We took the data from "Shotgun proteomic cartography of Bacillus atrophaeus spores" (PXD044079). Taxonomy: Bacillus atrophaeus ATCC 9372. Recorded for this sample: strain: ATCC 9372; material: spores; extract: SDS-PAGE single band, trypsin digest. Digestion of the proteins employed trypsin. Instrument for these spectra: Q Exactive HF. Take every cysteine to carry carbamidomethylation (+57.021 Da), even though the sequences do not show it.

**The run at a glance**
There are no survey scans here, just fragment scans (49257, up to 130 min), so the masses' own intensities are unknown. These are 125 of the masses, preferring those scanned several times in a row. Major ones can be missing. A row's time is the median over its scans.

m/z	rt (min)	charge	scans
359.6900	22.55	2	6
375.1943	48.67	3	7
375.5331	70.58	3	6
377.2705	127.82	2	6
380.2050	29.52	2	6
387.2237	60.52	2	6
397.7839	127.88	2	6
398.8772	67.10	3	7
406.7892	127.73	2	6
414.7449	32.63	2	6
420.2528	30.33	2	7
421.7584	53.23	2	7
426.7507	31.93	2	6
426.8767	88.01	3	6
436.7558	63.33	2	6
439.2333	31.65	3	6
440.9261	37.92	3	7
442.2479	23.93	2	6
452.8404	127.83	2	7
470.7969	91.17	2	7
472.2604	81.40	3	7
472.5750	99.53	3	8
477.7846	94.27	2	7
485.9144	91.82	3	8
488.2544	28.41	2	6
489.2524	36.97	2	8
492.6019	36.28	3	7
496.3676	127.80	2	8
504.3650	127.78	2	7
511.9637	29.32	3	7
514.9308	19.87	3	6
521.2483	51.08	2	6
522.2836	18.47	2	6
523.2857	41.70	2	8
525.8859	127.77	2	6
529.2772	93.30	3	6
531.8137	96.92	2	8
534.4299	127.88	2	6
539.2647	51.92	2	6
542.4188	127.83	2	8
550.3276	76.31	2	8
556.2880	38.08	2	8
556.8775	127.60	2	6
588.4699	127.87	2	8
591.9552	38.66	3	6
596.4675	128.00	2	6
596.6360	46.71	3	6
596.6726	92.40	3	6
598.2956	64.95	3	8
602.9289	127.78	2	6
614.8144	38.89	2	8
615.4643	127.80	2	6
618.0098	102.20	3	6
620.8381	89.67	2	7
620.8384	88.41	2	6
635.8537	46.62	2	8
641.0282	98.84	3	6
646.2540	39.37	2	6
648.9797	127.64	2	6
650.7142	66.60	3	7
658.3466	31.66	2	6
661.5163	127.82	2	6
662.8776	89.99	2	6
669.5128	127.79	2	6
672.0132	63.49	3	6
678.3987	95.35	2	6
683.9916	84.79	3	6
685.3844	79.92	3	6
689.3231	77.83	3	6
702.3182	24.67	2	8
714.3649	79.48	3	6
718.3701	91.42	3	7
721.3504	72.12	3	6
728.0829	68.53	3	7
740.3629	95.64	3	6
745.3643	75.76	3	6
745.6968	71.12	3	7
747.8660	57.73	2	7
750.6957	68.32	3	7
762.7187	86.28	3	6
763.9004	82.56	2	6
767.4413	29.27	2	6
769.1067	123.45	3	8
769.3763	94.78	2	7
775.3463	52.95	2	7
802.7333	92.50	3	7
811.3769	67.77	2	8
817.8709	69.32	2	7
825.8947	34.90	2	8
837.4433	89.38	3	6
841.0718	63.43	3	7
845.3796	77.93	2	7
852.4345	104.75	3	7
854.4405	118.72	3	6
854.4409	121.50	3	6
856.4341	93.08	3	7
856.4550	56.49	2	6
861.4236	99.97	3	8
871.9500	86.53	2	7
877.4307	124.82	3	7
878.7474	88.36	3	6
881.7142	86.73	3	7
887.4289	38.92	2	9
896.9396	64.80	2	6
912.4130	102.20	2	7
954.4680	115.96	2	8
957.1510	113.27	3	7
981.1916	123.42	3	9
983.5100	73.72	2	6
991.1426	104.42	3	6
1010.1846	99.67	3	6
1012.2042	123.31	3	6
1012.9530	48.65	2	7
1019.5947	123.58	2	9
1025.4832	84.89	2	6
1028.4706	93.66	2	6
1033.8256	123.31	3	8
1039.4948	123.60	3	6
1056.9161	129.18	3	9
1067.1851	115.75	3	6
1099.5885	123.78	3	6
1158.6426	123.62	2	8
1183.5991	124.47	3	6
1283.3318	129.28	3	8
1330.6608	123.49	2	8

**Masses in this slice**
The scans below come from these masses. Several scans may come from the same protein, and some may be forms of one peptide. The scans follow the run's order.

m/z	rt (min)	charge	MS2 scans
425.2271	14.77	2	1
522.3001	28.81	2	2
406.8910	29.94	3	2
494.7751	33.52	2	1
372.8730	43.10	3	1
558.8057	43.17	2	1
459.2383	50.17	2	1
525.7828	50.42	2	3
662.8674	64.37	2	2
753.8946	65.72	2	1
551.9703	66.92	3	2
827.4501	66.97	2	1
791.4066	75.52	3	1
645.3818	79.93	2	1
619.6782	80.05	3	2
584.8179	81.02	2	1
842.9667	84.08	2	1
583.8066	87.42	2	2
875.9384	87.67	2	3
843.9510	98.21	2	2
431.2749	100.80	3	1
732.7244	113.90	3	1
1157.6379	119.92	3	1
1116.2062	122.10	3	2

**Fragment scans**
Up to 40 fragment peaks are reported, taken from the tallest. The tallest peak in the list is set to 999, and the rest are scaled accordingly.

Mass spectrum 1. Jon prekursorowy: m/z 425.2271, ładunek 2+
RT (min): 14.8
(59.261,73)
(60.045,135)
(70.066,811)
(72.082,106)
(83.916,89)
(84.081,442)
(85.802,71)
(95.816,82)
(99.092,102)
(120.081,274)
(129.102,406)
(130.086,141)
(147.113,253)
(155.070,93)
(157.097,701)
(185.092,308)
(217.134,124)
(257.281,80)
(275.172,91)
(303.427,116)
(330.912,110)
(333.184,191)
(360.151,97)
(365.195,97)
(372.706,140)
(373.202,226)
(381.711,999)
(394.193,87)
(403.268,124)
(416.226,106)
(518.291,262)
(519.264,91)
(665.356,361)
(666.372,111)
Peptide candidates:
  SPFDKQK 99%
From: ATP-dependent RNA helicase DbpA (dbpA, A0ABN3ZFV8)
Peaks accounted for: a1 = 60.045, imm P = 70.066, imm K-NH3 = 84.081, imm F = 120.081, y1-H2O = 129.102, y1-NH3 = 130.086, y1 = 147.113, a2 = 157.097, b2 = 185.092, y2 = 275.172, y5++ = 333.184, y6-H2O++ = 372.706, y6-NH3++ = 373.202, y6++ = 381.711, y3 = 403.268, prec-H2O++ = 416.226, y4 = 518.291, y5 = 665.356

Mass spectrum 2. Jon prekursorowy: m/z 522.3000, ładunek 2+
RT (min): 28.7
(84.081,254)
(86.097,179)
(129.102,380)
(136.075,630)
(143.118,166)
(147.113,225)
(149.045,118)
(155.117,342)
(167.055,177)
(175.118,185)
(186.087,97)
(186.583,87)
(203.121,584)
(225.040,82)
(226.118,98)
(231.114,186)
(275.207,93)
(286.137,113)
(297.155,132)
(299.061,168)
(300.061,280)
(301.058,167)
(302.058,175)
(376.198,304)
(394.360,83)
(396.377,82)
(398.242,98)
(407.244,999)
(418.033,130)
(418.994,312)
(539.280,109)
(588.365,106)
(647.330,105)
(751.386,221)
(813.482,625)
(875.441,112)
Peptide candidates:
  VMPQALEKK 99%
From: ATP-dependent RNA helicase DbpA (dbpA, A0ABN3ZFV8)
Peaks accounted for: imm K-NH3 = 84.081, imm L/I = 86.097, y1-H2O = 129.102, y1 = 147.113, a2 = 203.121, PQ internal = 226.118, b2 = 231.114, y2 = 275.207, PQA internal = 297.155, y7-H2O++ = 398.242, y7++ = 407.244, PQALE internal = 539.280, y5 = 588.365, b7-H2O = 751.386, y7 = 813.482

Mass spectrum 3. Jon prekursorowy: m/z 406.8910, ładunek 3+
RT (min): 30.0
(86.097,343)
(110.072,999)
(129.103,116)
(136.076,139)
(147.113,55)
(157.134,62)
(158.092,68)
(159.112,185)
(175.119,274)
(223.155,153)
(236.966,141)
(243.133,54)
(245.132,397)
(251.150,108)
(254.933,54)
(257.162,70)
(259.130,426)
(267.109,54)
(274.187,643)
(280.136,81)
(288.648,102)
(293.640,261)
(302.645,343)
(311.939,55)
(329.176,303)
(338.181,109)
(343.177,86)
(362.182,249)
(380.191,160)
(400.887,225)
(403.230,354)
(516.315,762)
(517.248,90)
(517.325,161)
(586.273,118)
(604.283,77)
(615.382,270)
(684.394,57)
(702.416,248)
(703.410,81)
Peptide candidates:
  HIEHSVIEVR 99%
From: ATP-dependent RNA helicase DbpA (dbpA, A0ABN3ZFV8)
Peaks accounted for: imm L/I = 86.097, imm H = 110.072, y1-NH3 = 158.092, y1 = 175.119, a2 = 223.155, IE internal = 243.133, b2 = 251.150, y2-NH3 = 257.162, b4++ = 259.130, EH internal = 267.109, y2 = 274.187, b5-H2O++ = 293.640, b5++ = 302.645, b6-H2O++ = 343.177, b3-H2O = 362.182, b3 = 380.191, prec-H2O+++ = 400.887, y3 = 403.230, y4 = 516.315, b4 = 517.248, b5-H2O = 586.273, b5 = 604.283, y5 = 615.382, y6 = 702.416

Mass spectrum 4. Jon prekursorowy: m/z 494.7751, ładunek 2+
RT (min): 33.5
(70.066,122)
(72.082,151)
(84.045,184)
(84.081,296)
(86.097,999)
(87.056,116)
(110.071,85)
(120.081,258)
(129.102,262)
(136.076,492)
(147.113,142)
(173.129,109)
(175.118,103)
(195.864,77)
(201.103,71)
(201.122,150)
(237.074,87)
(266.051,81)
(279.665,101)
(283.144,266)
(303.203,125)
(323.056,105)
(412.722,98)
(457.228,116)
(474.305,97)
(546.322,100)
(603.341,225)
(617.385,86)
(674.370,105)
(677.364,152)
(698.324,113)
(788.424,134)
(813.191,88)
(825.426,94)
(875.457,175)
Peptide candidates:
  ISNAETVVR 99%
From: Acylneuraminate cytidylyltransferase (BATR1942_16225, A0ABM5M277)
Peaks accounted for: imm V = 72.082, imm E-H2O = 84.045, imm L/I = 86.097, imm N = 87.056, a2 = 173.129, y1 = 175.118, b2 = 201.122, y4 = 474.305, y5 = 603.341, y6 = 674.370, b7-NH3 = 698.324, y7 = 788.424, y8 = 875.457

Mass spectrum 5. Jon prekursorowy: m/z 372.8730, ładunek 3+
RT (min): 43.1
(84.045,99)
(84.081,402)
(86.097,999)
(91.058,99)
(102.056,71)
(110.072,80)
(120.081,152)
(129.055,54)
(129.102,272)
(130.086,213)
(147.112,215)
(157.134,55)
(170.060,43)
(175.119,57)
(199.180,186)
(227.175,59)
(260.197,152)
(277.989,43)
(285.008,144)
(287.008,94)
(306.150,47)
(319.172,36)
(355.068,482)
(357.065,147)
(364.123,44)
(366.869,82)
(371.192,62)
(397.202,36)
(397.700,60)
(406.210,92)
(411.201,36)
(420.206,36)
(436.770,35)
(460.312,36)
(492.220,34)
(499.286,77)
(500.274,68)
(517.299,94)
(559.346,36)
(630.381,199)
Peptide candidates:
  EDHKFSLLK 98%
From: ATP-dependent RNA helicase DbpA (dbpA, A0ABN3ZFV8)
Peaks accounted for: imm E-H2O = 84.045, imm K-NH3 = 84.081, imm L/I = 86.097, a1 = 102.056, imm H = 110.072, imm F = 120.081, y1-H2O = 129.102, y1-NH3 = 130.086, y1 = 147.112, LL-CO internal = 199.180, LL internal = 227.175, y2 = 260.197, b3-H2O = 364.123, prec-H2O+++ = 366.869, b7-H2O++ = 420.206, y7++ = 436.770, y4 = 460.312, b4-H2O = 492.220

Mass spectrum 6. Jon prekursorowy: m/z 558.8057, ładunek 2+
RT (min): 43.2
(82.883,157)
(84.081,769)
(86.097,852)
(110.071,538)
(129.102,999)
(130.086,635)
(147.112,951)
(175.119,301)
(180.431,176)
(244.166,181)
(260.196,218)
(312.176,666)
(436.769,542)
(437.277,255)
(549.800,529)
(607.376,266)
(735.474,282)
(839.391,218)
Same neutral mass as scan 5, in a different charge state and at about the same time. The peaks in common include that scan's y1, y2 and y7++.
Peptide candidates:
  EDHKFSLLK 99%
From: ATP-dependent RNA helicase DbpA (dbpA, A0ABN3ZFV8)
Peaks accounted for: imm K-NH3 = 84.081, imm L/I = 86.097, imm H = 110.071, y1-H2O = 129.102, y1-NH3 = 130.086, y1 = 147.112, y2 = 260.196, y7++ = 436.769, prec-H2O++ = 549.800, y5 = 607.376, y6 = 735.474

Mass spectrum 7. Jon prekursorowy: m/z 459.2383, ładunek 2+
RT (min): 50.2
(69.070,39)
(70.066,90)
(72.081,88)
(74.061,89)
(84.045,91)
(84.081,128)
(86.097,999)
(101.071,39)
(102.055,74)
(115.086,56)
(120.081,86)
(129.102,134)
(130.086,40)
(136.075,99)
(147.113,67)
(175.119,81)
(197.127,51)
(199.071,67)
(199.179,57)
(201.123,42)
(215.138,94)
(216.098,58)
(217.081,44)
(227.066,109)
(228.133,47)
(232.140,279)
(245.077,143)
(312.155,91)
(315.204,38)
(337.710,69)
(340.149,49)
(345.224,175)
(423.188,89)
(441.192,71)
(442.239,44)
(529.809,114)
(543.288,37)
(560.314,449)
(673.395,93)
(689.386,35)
Peptide candidates:
  EDITNIGR 99%
From: ATP-dependent RNA helicase DbpA (dbpA, A0ABN3ZFV8)
Peaks accounted for: imm T = 74.061, imm E-H2O = 84.045, imm L/I = 86.097, a1 = 102.055, y1 = 175.119, IT-H2O internal = 197.127, IT internal = 215.138, TN internal = 216.098, a2 = 217.081, b2-H2O = 227.066, NI internal = 228.133, y2 = 232.140, b2 = 245.077, b3-H2O = 340.149, y3 = 345.224, b4-H2O = 441.192, y4-NH3 = 442.239, y5-NH3 = 543.288, y5 = 560.314, y6 = 673.395

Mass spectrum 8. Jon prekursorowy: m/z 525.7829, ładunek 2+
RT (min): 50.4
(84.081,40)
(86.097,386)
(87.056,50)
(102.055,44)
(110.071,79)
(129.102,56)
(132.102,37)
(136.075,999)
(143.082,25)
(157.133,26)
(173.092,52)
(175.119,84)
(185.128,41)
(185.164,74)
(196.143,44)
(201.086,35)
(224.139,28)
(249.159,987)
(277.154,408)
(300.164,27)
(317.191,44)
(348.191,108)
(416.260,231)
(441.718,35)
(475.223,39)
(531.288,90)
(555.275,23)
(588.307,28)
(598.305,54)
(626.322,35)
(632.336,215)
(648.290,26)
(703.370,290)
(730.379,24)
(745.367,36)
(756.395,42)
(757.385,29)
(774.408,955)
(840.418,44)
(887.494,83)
Peptide candidates:
  YLAATDVAAR 99%
From: ATP-dependent RNA helicase DbpA (dbpA, A0ABN3ZFV8)
Peaks accounted for: imm L/I = 86.097, imm Y = 136.075, AA internal = 143.082, LA-CO internal = 157.133, AT internal = 173.092, y1 = 175.119, LA internal = 185.128, a2 = 249.159, b2 = 277.154, y3-NH3 = 300.164, y3 = 317.191, b3 = 348.191, y4 = 416.260, y5 = 531.288, y6 = 632.336, y7 = 703.370, y8-H2O = 756.395, y8-NH3 = 757.385, y8 = 774.408, y9 = 887.494

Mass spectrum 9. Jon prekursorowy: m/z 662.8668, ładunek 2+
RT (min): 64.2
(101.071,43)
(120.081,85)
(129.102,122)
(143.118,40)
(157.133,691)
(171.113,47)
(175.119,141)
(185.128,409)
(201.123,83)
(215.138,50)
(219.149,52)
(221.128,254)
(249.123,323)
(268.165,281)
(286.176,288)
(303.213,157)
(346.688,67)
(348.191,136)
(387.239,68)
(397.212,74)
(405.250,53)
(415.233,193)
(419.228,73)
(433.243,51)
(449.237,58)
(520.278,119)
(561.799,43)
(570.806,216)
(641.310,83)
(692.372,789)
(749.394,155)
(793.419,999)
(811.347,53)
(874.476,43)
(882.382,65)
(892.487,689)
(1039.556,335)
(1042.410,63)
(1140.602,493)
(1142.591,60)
Peptide candidates:
  AITFVTPYEKR 99%
From: ATP-dependent RNA helicase DbpA (dbpA, A0ABN3ZFV8)
Peaks accounted for: imm F = 120.081, a2 = 157.133, y1 = 175.119, b2 = 185.128, VT internal = 201.123, IT internal = 215.138, TF-CO internal = 221.128, TF internal = 249.123, b3-H2O = 268.165, b3 = 286.176, y2 = 303.213, y5++ = 346.688, TFV internal = 348.191, y6++ = 397.212, a4 = 405.250, b4-H2O = 415.233, b4 = 433.243, TFVT internal = 449.237, y8++ = 520.278, y9-H2O++ = 561.799, y9++ = 570.806, y5 = 692.372, y6 = 793.419, y7-H2O = 874.476, y7 = 892.487, y8 = 1039.556, y9 = 1140.602

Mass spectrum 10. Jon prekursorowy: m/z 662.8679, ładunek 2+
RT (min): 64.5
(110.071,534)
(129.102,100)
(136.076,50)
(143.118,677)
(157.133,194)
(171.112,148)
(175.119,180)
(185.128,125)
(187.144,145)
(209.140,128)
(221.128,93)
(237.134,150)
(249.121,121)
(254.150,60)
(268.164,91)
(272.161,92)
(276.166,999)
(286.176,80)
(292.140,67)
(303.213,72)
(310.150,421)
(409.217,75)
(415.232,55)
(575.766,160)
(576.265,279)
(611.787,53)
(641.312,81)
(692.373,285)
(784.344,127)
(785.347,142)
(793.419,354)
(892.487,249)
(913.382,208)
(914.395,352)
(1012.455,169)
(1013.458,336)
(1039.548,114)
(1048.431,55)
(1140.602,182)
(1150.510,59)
The same precursor as scan 9 and at about the same time. Recurring here: that scan's b3, y1, y2, y5, y6, y7, y8 and y9.
Peptide candidates:
  AITFVTPYEKR 99%
From: ATP-dependent RNA helicase DbpA (dbpA, A0ABN3ZFV8)
Peaks accounted for: imm Y = 136.076, a2 = 157.133, y1 = 175.119, b2 = 185.128, b3-H2O = 268.164, b3 = 286.176, y2 = 303.213, b4-H2O = 415.232, y5 = 692.373, y6 = 793.419, y7 = 892.487, y8 = 1039.548, y9 = 1140.602

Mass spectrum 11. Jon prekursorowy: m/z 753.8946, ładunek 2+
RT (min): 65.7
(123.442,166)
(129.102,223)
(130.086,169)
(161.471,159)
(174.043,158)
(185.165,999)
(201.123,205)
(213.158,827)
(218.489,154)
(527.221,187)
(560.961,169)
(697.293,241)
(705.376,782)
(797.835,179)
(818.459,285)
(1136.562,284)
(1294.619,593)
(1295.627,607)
Peptide candidates:
  VIASGCTLGTESLAK 90%
From: Delta-aminolevulinic acid dehydratase (BATR1942_06640, A0ABM5LWM0)
Peaks accounted for: y1-H2O = 129.102, y1-NH3 = 130.086, a2 = 185.165, y2-NH3 = 201.123, b2 = 213.158, y7 = 705.376, y8 = 818.459, y11 = 1136.562, y13 = 1294.619, y13 isotope = 1295.627

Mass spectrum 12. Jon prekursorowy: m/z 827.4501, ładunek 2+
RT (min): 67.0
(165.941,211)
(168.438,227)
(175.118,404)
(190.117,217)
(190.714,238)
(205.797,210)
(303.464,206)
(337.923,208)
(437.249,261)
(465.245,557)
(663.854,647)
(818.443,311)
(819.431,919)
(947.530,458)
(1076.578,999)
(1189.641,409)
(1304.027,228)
Peptide candidates:
  VLDHIEKGTFPLER 90%
From: ATP-dependent RNA helicase DbpA (dbpA, A0ABN3ZFV8)
Peaks accounted for: y1 = 175.118, a4 = 437.249, b4 = 465.245, y11++ = 663.854, prec-H2O++ = 818.443, y7 = 819.431, y8 = 947.530, y9 = 1076.578, y10 = 1189.641

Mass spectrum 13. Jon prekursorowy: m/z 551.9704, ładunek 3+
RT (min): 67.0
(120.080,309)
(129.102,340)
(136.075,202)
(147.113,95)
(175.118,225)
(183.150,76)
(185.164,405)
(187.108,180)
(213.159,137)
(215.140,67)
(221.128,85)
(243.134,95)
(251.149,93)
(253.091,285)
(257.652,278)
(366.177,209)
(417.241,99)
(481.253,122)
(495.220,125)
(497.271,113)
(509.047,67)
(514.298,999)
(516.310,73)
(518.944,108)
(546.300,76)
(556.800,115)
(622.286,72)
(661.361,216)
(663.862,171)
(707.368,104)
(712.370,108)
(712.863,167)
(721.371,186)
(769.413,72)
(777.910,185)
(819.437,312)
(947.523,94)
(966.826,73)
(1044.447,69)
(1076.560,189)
Same neutral mass as scan 12, at another charge and at about the same time. Shared peaks include scan 12's y1, y7, y8, y9 and y11++.
Peptide candidates:
  VLDHIEKGTFPLER 99%
From: ATP-dependent RNA helicase DbpA (dbpA, A0ABN3ZFV8)
Peaks accounted for: imm F = 120.080, y1 = 175.118, a2 = 185.164, b2 = 213.159, IE-CO internal = 215.140, IE internal = 243.134, HI internal = 251.149, DH internal = 253.091, y4++ = 257.652, LDH internal = 366.177, y3 = 417.241, y12+++ = 481.253, DHIE internal = 495.220, b9++ = 497.271, y4 = 514.298, y13+++ = 518.944, prec-NH3+++ = 546.300, y5 = 661.361, y11++ = 663.862, b6 = 707.368, y12-H2O++ = 712.370, y12-NH3++ = 712.863, y12++ = 721.371, y13-NH3++ = 769.413, y13++ = 777.910, y7 = 819.437, y8 = 947.523, y9 = 1076.560

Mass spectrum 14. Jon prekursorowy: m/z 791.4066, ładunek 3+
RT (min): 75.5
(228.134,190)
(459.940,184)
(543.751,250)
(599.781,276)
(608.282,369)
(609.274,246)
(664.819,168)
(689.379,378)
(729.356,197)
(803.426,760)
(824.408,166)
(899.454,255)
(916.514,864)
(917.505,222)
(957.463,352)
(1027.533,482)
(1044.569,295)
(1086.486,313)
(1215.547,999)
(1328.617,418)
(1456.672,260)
Peptide candidates:
  LNTDRELDEELQINGEDKLK 90%
From: Uncharacterized protein (BATR1942_06510, A0ABM5LWN2)
Peaks accounted for: b2 = 228.134, b9++ = 543.751, b10++ = 608.282, b11++ = 664.819, y6 = 689.379, b6 = 729.356, y7 = 803.426, y8 = 916.514, b8 = 957.463, y9-NH3 = 1027.533, y9 = 1044.569, b9 = 1086.486, b10 = 1215.547, b11 = 1328.617, b12 = 1456.672

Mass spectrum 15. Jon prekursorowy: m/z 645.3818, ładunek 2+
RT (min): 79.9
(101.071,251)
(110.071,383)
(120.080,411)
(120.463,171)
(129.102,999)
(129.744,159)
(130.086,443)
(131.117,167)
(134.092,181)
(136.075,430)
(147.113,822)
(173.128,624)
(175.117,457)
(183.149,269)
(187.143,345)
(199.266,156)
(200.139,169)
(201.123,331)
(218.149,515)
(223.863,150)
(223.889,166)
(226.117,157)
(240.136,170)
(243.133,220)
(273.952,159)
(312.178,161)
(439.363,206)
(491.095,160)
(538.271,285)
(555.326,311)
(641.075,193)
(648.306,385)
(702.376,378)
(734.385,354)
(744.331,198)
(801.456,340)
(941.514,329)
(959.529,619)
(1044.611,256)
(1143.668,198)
Peptide candidates:
  IRAVDFVGTIAK 90%
From: ATP-dependent RNA helicase DbpA (dbpA, A0ABN3ZFV8)
Peaks accounted for: imm F = 120.080, y1-H2O = 129.102, y1-NH3 = 130.086, y1 = 147.113, y2-H2O = 200.139, y2-NH3 = 201.123, y2 = 218.149, b5 = 555.326, b7 = 801.456, b9-H2O = 941.514, b9 = 959.529, b11 = 1143.668

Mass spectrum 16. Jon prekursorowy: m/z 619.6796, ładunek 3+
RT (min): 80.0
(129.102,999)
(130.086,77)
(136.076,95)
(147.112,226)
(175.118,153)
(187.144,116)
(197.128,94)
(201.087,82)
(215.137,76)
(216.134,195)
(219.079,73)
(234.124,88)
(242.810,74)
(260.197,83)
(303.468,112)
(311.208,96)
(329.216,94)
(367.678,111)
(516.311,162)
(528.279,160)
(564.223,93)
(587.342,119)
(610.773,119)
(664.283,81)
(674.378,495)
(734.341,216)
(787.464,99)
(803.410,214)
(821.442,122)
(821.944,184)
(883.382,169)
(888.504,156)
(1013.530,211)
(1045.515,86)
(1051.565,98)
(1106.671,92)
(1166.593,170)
Peptide candidates:
  SKISFKDYTLSAEIVR 90%
From: ATP-dependent RNA helicase DbpA (dbpA, A0ABN3ZFV8)
Peaks accounted for: imm Y = 136.076, y1 = 175.118, b2 = 216.134, b3-H2O = 311.208, b3 = 329.216, y4 = 516.311, y5 = 587.342, y6 = 674.378, y7 = 787.464, y14++ = 821.442, y14++ isotope = 821.944, y8 = 888.504, y9 = 1051.565, y10 = 1166.593

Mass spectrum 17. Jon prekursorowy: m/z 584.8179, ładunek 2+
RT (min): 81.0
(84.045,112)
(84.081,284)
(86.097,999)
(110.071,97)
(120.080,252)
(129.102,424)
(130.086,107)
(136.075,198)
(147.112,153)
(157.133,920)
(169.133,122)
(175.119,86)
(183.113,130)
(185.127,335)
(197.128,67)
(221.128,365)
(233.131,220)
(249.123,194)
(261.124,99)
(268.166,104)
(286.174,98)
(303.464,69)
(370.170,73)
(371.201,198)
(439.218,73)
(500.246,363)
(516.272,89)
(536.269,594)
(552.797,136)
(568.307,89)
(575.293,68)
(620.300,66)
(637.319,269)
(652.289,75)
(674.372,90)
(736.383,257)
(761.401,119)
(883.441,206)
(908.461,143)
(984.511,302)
Against scan 9, this peptide measures about 156.10 Da lighter. Shared peaks include scan 9's b2 and b3. Moved by the same mass: scan 9's y2 to 147.112 (y1 here), y5 to 536.269 (y4 here), y6 to 637.319 (y5 here), y7 to 736.383 (y6 here), y8 to 883.441 (y7 here).
Peptide candidates:
  AITFVTPYEK 99%
From: ATP-dependent RNA helicase DbpA (dbpA, A0ABN3ZFV8)
Peaks accounted for: imm E-H2O = 84.045, imm K-NH3 = 84.081, imm L/I = 86.097, imm F = 120.080, y1-H2O = 129.102, y1-NH3 = 130.086, imm Y = 136.075, y1 = 147.112, a2 = 157.133, b2 = 185.127, TF-CO internal = 221.128, TF internal = 249.123, PY internal = 261.124, b3-H2O = 268.166, b3 = 286.174, y3 = 439.218, y4 = 536.269, y5 = 637.319, y6 = 736.383, y7 = 883.441, y8 = 984.511

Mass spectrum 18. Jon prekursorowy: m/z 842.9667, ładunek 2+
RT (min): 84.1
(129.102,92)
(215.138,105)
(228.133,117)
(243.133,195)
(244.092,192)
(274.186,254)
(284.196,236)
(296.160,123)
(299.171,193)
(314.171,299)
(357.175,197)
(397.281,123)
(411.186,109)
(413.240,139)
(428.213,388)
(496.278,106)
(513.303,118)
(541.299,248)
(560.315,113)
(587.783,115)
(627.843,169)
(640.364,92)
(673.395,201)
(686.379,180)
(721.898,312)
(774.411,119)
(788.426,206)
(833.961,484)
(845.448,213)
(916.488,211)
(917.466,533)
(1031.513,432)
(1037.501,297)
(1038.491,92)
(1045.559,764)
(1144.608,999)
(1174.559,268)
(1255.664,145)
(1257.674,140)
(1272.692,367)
Peptide candidates:
  ELAVQVKEDITNIGR 99%
From: ATP-dependent RNA helicase DbpA (dbpA, A0ABN3ZFV8)
Peaks accounted for: a2 = 215.138, VQ internal = 228.133, b2 = 243.133, LAV internal = 284.196, b3-H2O = 296.160, b3 = 314.171, b4 = 413.240, a5 = 513.303, b5 = 541.299, y5 = 560.315, y11-H2O++ = 627.843, b6 = 640.364, y6 = 673.395, y12++ = 686.379, y13++ = 721.898, y7 = 788.426, prec-H2O++ = 833.961, y8 = 917.466, y9 = 1045.559, y11-NH3 = 1255.664, y11 = 1272.692
Looks chimeric with: LANEILDAANNTGAAVK (2+, m/z 842.95): b3 = 299.171, b4 = 428.213, y8 = 774.411, y9 = 845.448, y10 = 916.488, y11 = 1031.513, y13 = 1257.674

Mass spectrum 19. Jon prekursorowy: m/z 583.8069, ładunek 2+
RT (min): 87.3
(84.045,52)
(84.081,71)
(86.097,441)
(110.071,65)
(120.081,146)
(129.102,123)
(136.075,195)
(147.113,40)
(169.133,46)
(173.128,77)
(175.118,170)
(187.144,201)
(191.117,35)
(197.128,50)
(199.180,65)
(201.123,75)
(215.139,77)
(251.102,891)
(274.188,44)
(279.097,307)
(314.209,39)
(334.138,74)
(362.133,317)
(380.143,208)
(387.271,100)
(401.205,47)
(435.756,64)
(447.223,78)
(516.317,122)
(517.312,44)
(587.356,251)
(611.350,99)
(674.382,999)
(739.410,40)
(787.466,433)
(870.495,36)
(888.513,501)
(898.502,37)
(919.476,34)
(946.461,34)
Compared with scan 16, the neutral mass is about 690.42 Da lighter. Shared peaks include scan 16's y1, y4, y5, y6, y7 and y8.
Peptide candidates:
  DYTLSAEIVR 99%
From: ATP-dependent RNA helicase DbpA (dbpA, A0ABN3ZFV8)
Peaks accounted for: imm E-H2O = 84.045, imm L/I = 86.097, imm Y = 136.075, LS-CO internal = 173.128, y1 = 175.118, TL-CO internal = 187.144, TL-H2O internal = 197.128, LS internal = 201.123, TL internal = 215.139, a2 = 251.102, y2 = 274.188, b2 = 279.097, b3-H2O = 362.133, b3 = 380.143, y3 = 387.271, LSAE internal = 401.205, y8-H2O++ = 435.756, y4 = 516.317, y5 = 587.356, y6 = 674.382, y7 = 787.466, y8-H2O = 870.495, y8 = 888.513

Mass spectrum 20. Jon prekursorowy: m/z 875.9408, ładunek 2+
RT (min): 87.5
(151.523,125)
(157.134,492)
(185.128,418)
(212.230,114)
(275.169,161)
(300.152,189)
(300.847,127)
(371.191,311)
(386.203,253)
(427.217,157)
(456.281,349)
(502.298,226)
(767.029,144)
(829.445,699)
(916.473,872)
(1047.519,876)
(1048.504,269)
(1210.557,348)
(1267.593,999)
Peptide candidates:
  ALEGLGYMSPTEVQQK 99%
From: ATP-dependent RNA helicase DbpA (dbpA, A0ABN3ZFV8)
Peaks accounted for: a2 = 157.134, b2 = 185.128, y2 = 275.169, LEG internal = 300.152, b4 = 371.191, y3-NH3 = 386.203, PTEV internal = 427.217, y4 = 502.298, y7 = 829.445, y8 = 916.473, y9 = 1047.519, y10 = 1210.557, y11 = 1267.593

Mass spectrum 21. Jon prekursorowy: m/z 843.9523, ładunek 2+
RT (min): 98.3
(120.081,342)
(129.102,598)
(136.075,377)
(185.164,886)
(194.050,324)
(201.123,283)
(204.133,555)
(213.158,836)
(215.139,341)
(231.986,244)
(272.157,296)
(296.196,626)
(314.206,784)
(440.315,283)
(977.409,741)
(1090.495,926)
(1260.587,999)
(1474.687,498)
Peptide candidates:
  IVTLGLINDDENSVGK 90%
From: Uncharacterized protein (BATR1942_06510, A0ABM5LWN2)
Peaks accounted for: y1-H2O = 129.102, a2 = 185.164, VT internal = 201.123, y2 = 204.133, b2 = 213.158, TL internal = 215.139, TLG internal = 272.157, b3-H2O = 296.196, b3 = 314.206, y9 = 977.409, y10 = 1090.495, y12 = 1260.587

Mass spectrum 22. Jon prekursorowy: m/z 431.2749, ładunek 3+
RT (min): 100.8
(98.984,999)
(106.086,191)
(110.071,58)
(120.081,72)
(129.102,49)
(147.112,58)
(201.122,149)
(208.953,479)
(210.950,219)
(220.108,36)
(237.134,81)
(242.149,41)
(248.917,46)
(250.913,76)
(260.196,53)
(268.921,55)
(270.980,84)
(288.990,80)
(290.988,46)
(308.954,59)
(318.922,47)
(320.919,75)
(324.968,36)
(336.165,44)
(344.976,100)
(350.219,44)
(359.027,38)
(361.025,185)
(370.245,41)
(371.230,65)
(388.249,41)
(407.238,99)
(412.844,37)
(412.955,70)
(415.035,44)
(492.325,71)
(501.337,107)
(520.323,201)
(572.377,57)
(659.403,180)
Peptide candidates:
  VHIGILSALQLK 99%
From: Uncharacterized protein (BATR1942_06510, A0ABM5LWN2)
Peaks accounted for: imm H = 110.071, y1-H2O = 129.102, y1 = 147.112, b2 = 237.134, y2 = 260.196, b3 = 350.219, y3-H2O = 370.245, y3-NH3 = 371.230, y3 = 388.249, b4 = 407.238, a5 = 492.325, y4 = 501.337, b5 = 520.323, y5 = 572.377, y6 = 659.403

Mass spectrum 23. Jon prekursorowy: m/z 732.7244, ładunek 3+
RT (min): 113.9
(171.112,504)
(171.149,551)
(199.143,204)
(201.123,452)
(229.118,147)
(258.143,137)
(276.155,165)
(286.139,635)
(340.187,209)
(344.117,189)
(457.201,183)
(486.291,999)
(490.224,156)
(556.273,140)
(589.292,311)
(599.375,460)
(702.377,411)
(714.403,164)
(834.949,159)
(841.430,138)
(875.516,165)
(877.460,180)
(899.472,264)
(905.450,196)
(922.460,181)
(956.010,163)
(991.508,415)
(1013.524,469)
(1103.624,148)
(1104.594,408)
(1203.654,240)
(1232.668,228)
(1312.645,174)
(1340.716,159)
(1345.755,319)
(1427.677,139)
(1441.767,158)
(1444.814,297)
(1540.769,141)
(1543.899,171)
Peptide candidates:
  GIDIENITHVINYDLPLEK 99%
From: ATP-dependent RNA helicase DbpA (dbpA, A0ABN3ZFV8)
Peaks accounted for: b2 = 171.112, ID-CO internal = 201.123, ID internal = 229.118, a3 = 258.143, y2 = 276.155, b3 = 286.139, PLE internal = 340.187, y4 = 486.291, y5 = 599.375, y6 = 714.403, y14++ = 834.949, y7 = 877.460, y15++ = 899.472, y16++ = 956.010, y8 = 991.508, y17++ = 1013.524, y9 = 1104.594, y10 = 1203.654, y11 = 1340.716, y12 = 1441.767
Looks chimeric with: VVDNNIVVLEDLTLDAVKTK (3+, m/z 733.42): b2 = 199.143, y8 = 875.516, y10 = 1103.624, y11 = 1232.668, y12 = 1345.755, y13 = 1444.814, y14 = 1543.899

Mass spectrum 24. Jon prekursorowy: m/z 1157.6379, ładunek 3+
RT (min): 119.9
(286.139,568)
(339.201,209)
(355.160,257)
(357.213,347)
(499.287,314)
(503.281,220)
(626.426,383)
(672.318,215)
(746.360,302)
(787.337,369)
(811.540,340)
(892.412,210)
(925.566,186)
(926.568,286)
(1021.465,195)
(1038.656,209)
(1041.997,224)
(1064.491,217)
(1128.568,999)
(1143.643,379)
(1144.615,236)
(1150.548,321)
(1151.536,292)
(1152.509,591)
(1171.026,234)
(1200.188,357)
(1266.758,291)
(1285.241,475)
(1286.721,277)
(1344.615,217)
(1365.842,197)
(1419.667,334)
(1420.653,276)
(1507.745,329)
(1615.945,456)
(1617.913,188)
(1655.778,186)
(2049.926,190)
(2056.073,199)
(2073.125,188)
Peptide candidates:
  IDGVTADDIGIITIQDNVSYVDILNGKGPLVLK via the M+2 peak 90%
From: ATP-dependent RNA helicase DbpA (dbpA, A0ABN3ZFV8)
Peaks accounted for: b3 = 286.139, y6 = 626.426, b7 = 672.318, b8 = 787.337, y8 = 811.540, y9 = 925.566, y9 isotope = 926.568, y10 = 1038.656, y21++ = 1143.643, y22++ = 1200.188, y12 = 1266.758, y24++ = 1285.241, y13 = 1365.842, y15 = 1615.945

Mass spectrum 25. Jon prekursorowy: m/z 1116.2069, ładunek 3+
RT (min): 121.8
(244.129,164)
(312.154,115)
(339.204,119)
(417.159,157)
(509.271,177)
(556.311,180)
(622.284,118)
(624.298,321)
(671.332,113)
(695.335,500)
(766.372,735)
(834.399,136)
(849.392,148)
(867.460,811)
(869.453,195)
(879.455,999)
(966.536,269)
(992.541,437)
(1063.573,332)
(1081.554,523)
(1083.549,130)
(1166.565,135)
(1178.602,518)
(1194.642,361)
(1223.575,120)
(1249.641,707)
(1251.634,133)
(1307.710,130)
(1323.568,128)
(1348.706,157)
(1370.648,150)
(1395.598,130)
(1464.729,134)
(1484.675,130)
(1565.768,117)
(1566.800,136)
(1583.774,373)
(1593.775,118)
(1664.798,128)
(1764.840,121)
Peptide candidates: unknown

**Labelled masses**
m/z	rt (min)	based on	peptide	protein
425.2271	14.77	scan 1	SPFDKQK	dbpA
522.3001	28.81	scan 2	VMPQALEKK	dbpA
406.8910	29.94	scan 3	HIEHSVIEVR	dbpA
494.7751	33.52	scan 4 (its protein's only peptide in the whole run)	ISNAETVVR	Acylneuraminate cytidylyltransferase (A0ABM5M277) (rests on one peptide)
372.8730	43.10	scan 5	EDHKFSLLK	dbpA
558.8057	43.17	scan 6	EDHKFSLLK	dbpA
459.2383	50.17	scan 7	EDITNIGR	dbpA
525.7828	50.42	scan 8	YLAATDVAAR	dbpA
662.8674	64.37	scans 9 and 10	AITFVTPYEKR	dbpA
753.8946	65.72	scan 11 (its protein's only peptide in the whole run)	VIASGCTLGTESLAK	Delta-aminolevulinic acid dehydratase (A0ABM5LWM0) (rests on one peptide)
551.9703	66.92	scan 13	VLDHIEKGTFPLER	dbpA
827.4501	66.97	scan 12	VLDHIEKGTFPLER	dbpA
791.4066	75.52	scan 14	LNTDRELDEELQINGEDKLK	Uncharacterized protein (A0ABM5LWN2)
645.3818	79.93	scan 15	IRAVDFVGTIAK	dbpA
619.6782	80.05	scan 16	SKISFKDYTLSAEIVR	dbpA
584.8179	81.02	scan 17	AITFVTPYEK	dbpA
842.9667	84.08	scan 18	ELAVQVKEDITNIGR	dbpA
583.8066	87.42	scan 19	DYTLSAEIVR	dbpA
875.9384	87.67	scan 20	ALEGLGYMSPTEVQQK	dbpA
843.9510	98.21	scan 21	IVTLGLINDDENSVGK	Uncharacterized protein (A0ABM5LWN2)
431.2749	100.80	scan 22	VHIGILSALQLK	Uncharacterized protein (A0ABM5LWN2)
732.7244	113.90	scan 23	GIDIENITHVINYDLPLEK	dbpA
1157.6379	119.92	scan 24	IDGVTADDIGIITIQDNVSYVDILNGKGPLVLK via the M+2 peak	dbpA
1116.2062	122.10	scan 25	no label	-

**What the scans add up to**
- Scans 1, 2, 3, 5, 6, 7, 8, 9, 10, 12, 13, 15, 16, 17, 18, 19, 20, 23 and 24: 16 peptides of ATP-dependent RNA helicase DbpA (dbpA, A0ABN3ZFV8). These scans cover residues 2-42, 83-97, 110-116, 133-146, 216-234, 295-323, 342-352 and 418-462 of its 481 residues.
- Scans 14, 21 and 22: 3 peptides of Uncharacterized protein (BATR1942_06510, A0ABM5LWN2). These scans cover residues 115-162 of its 206 residues.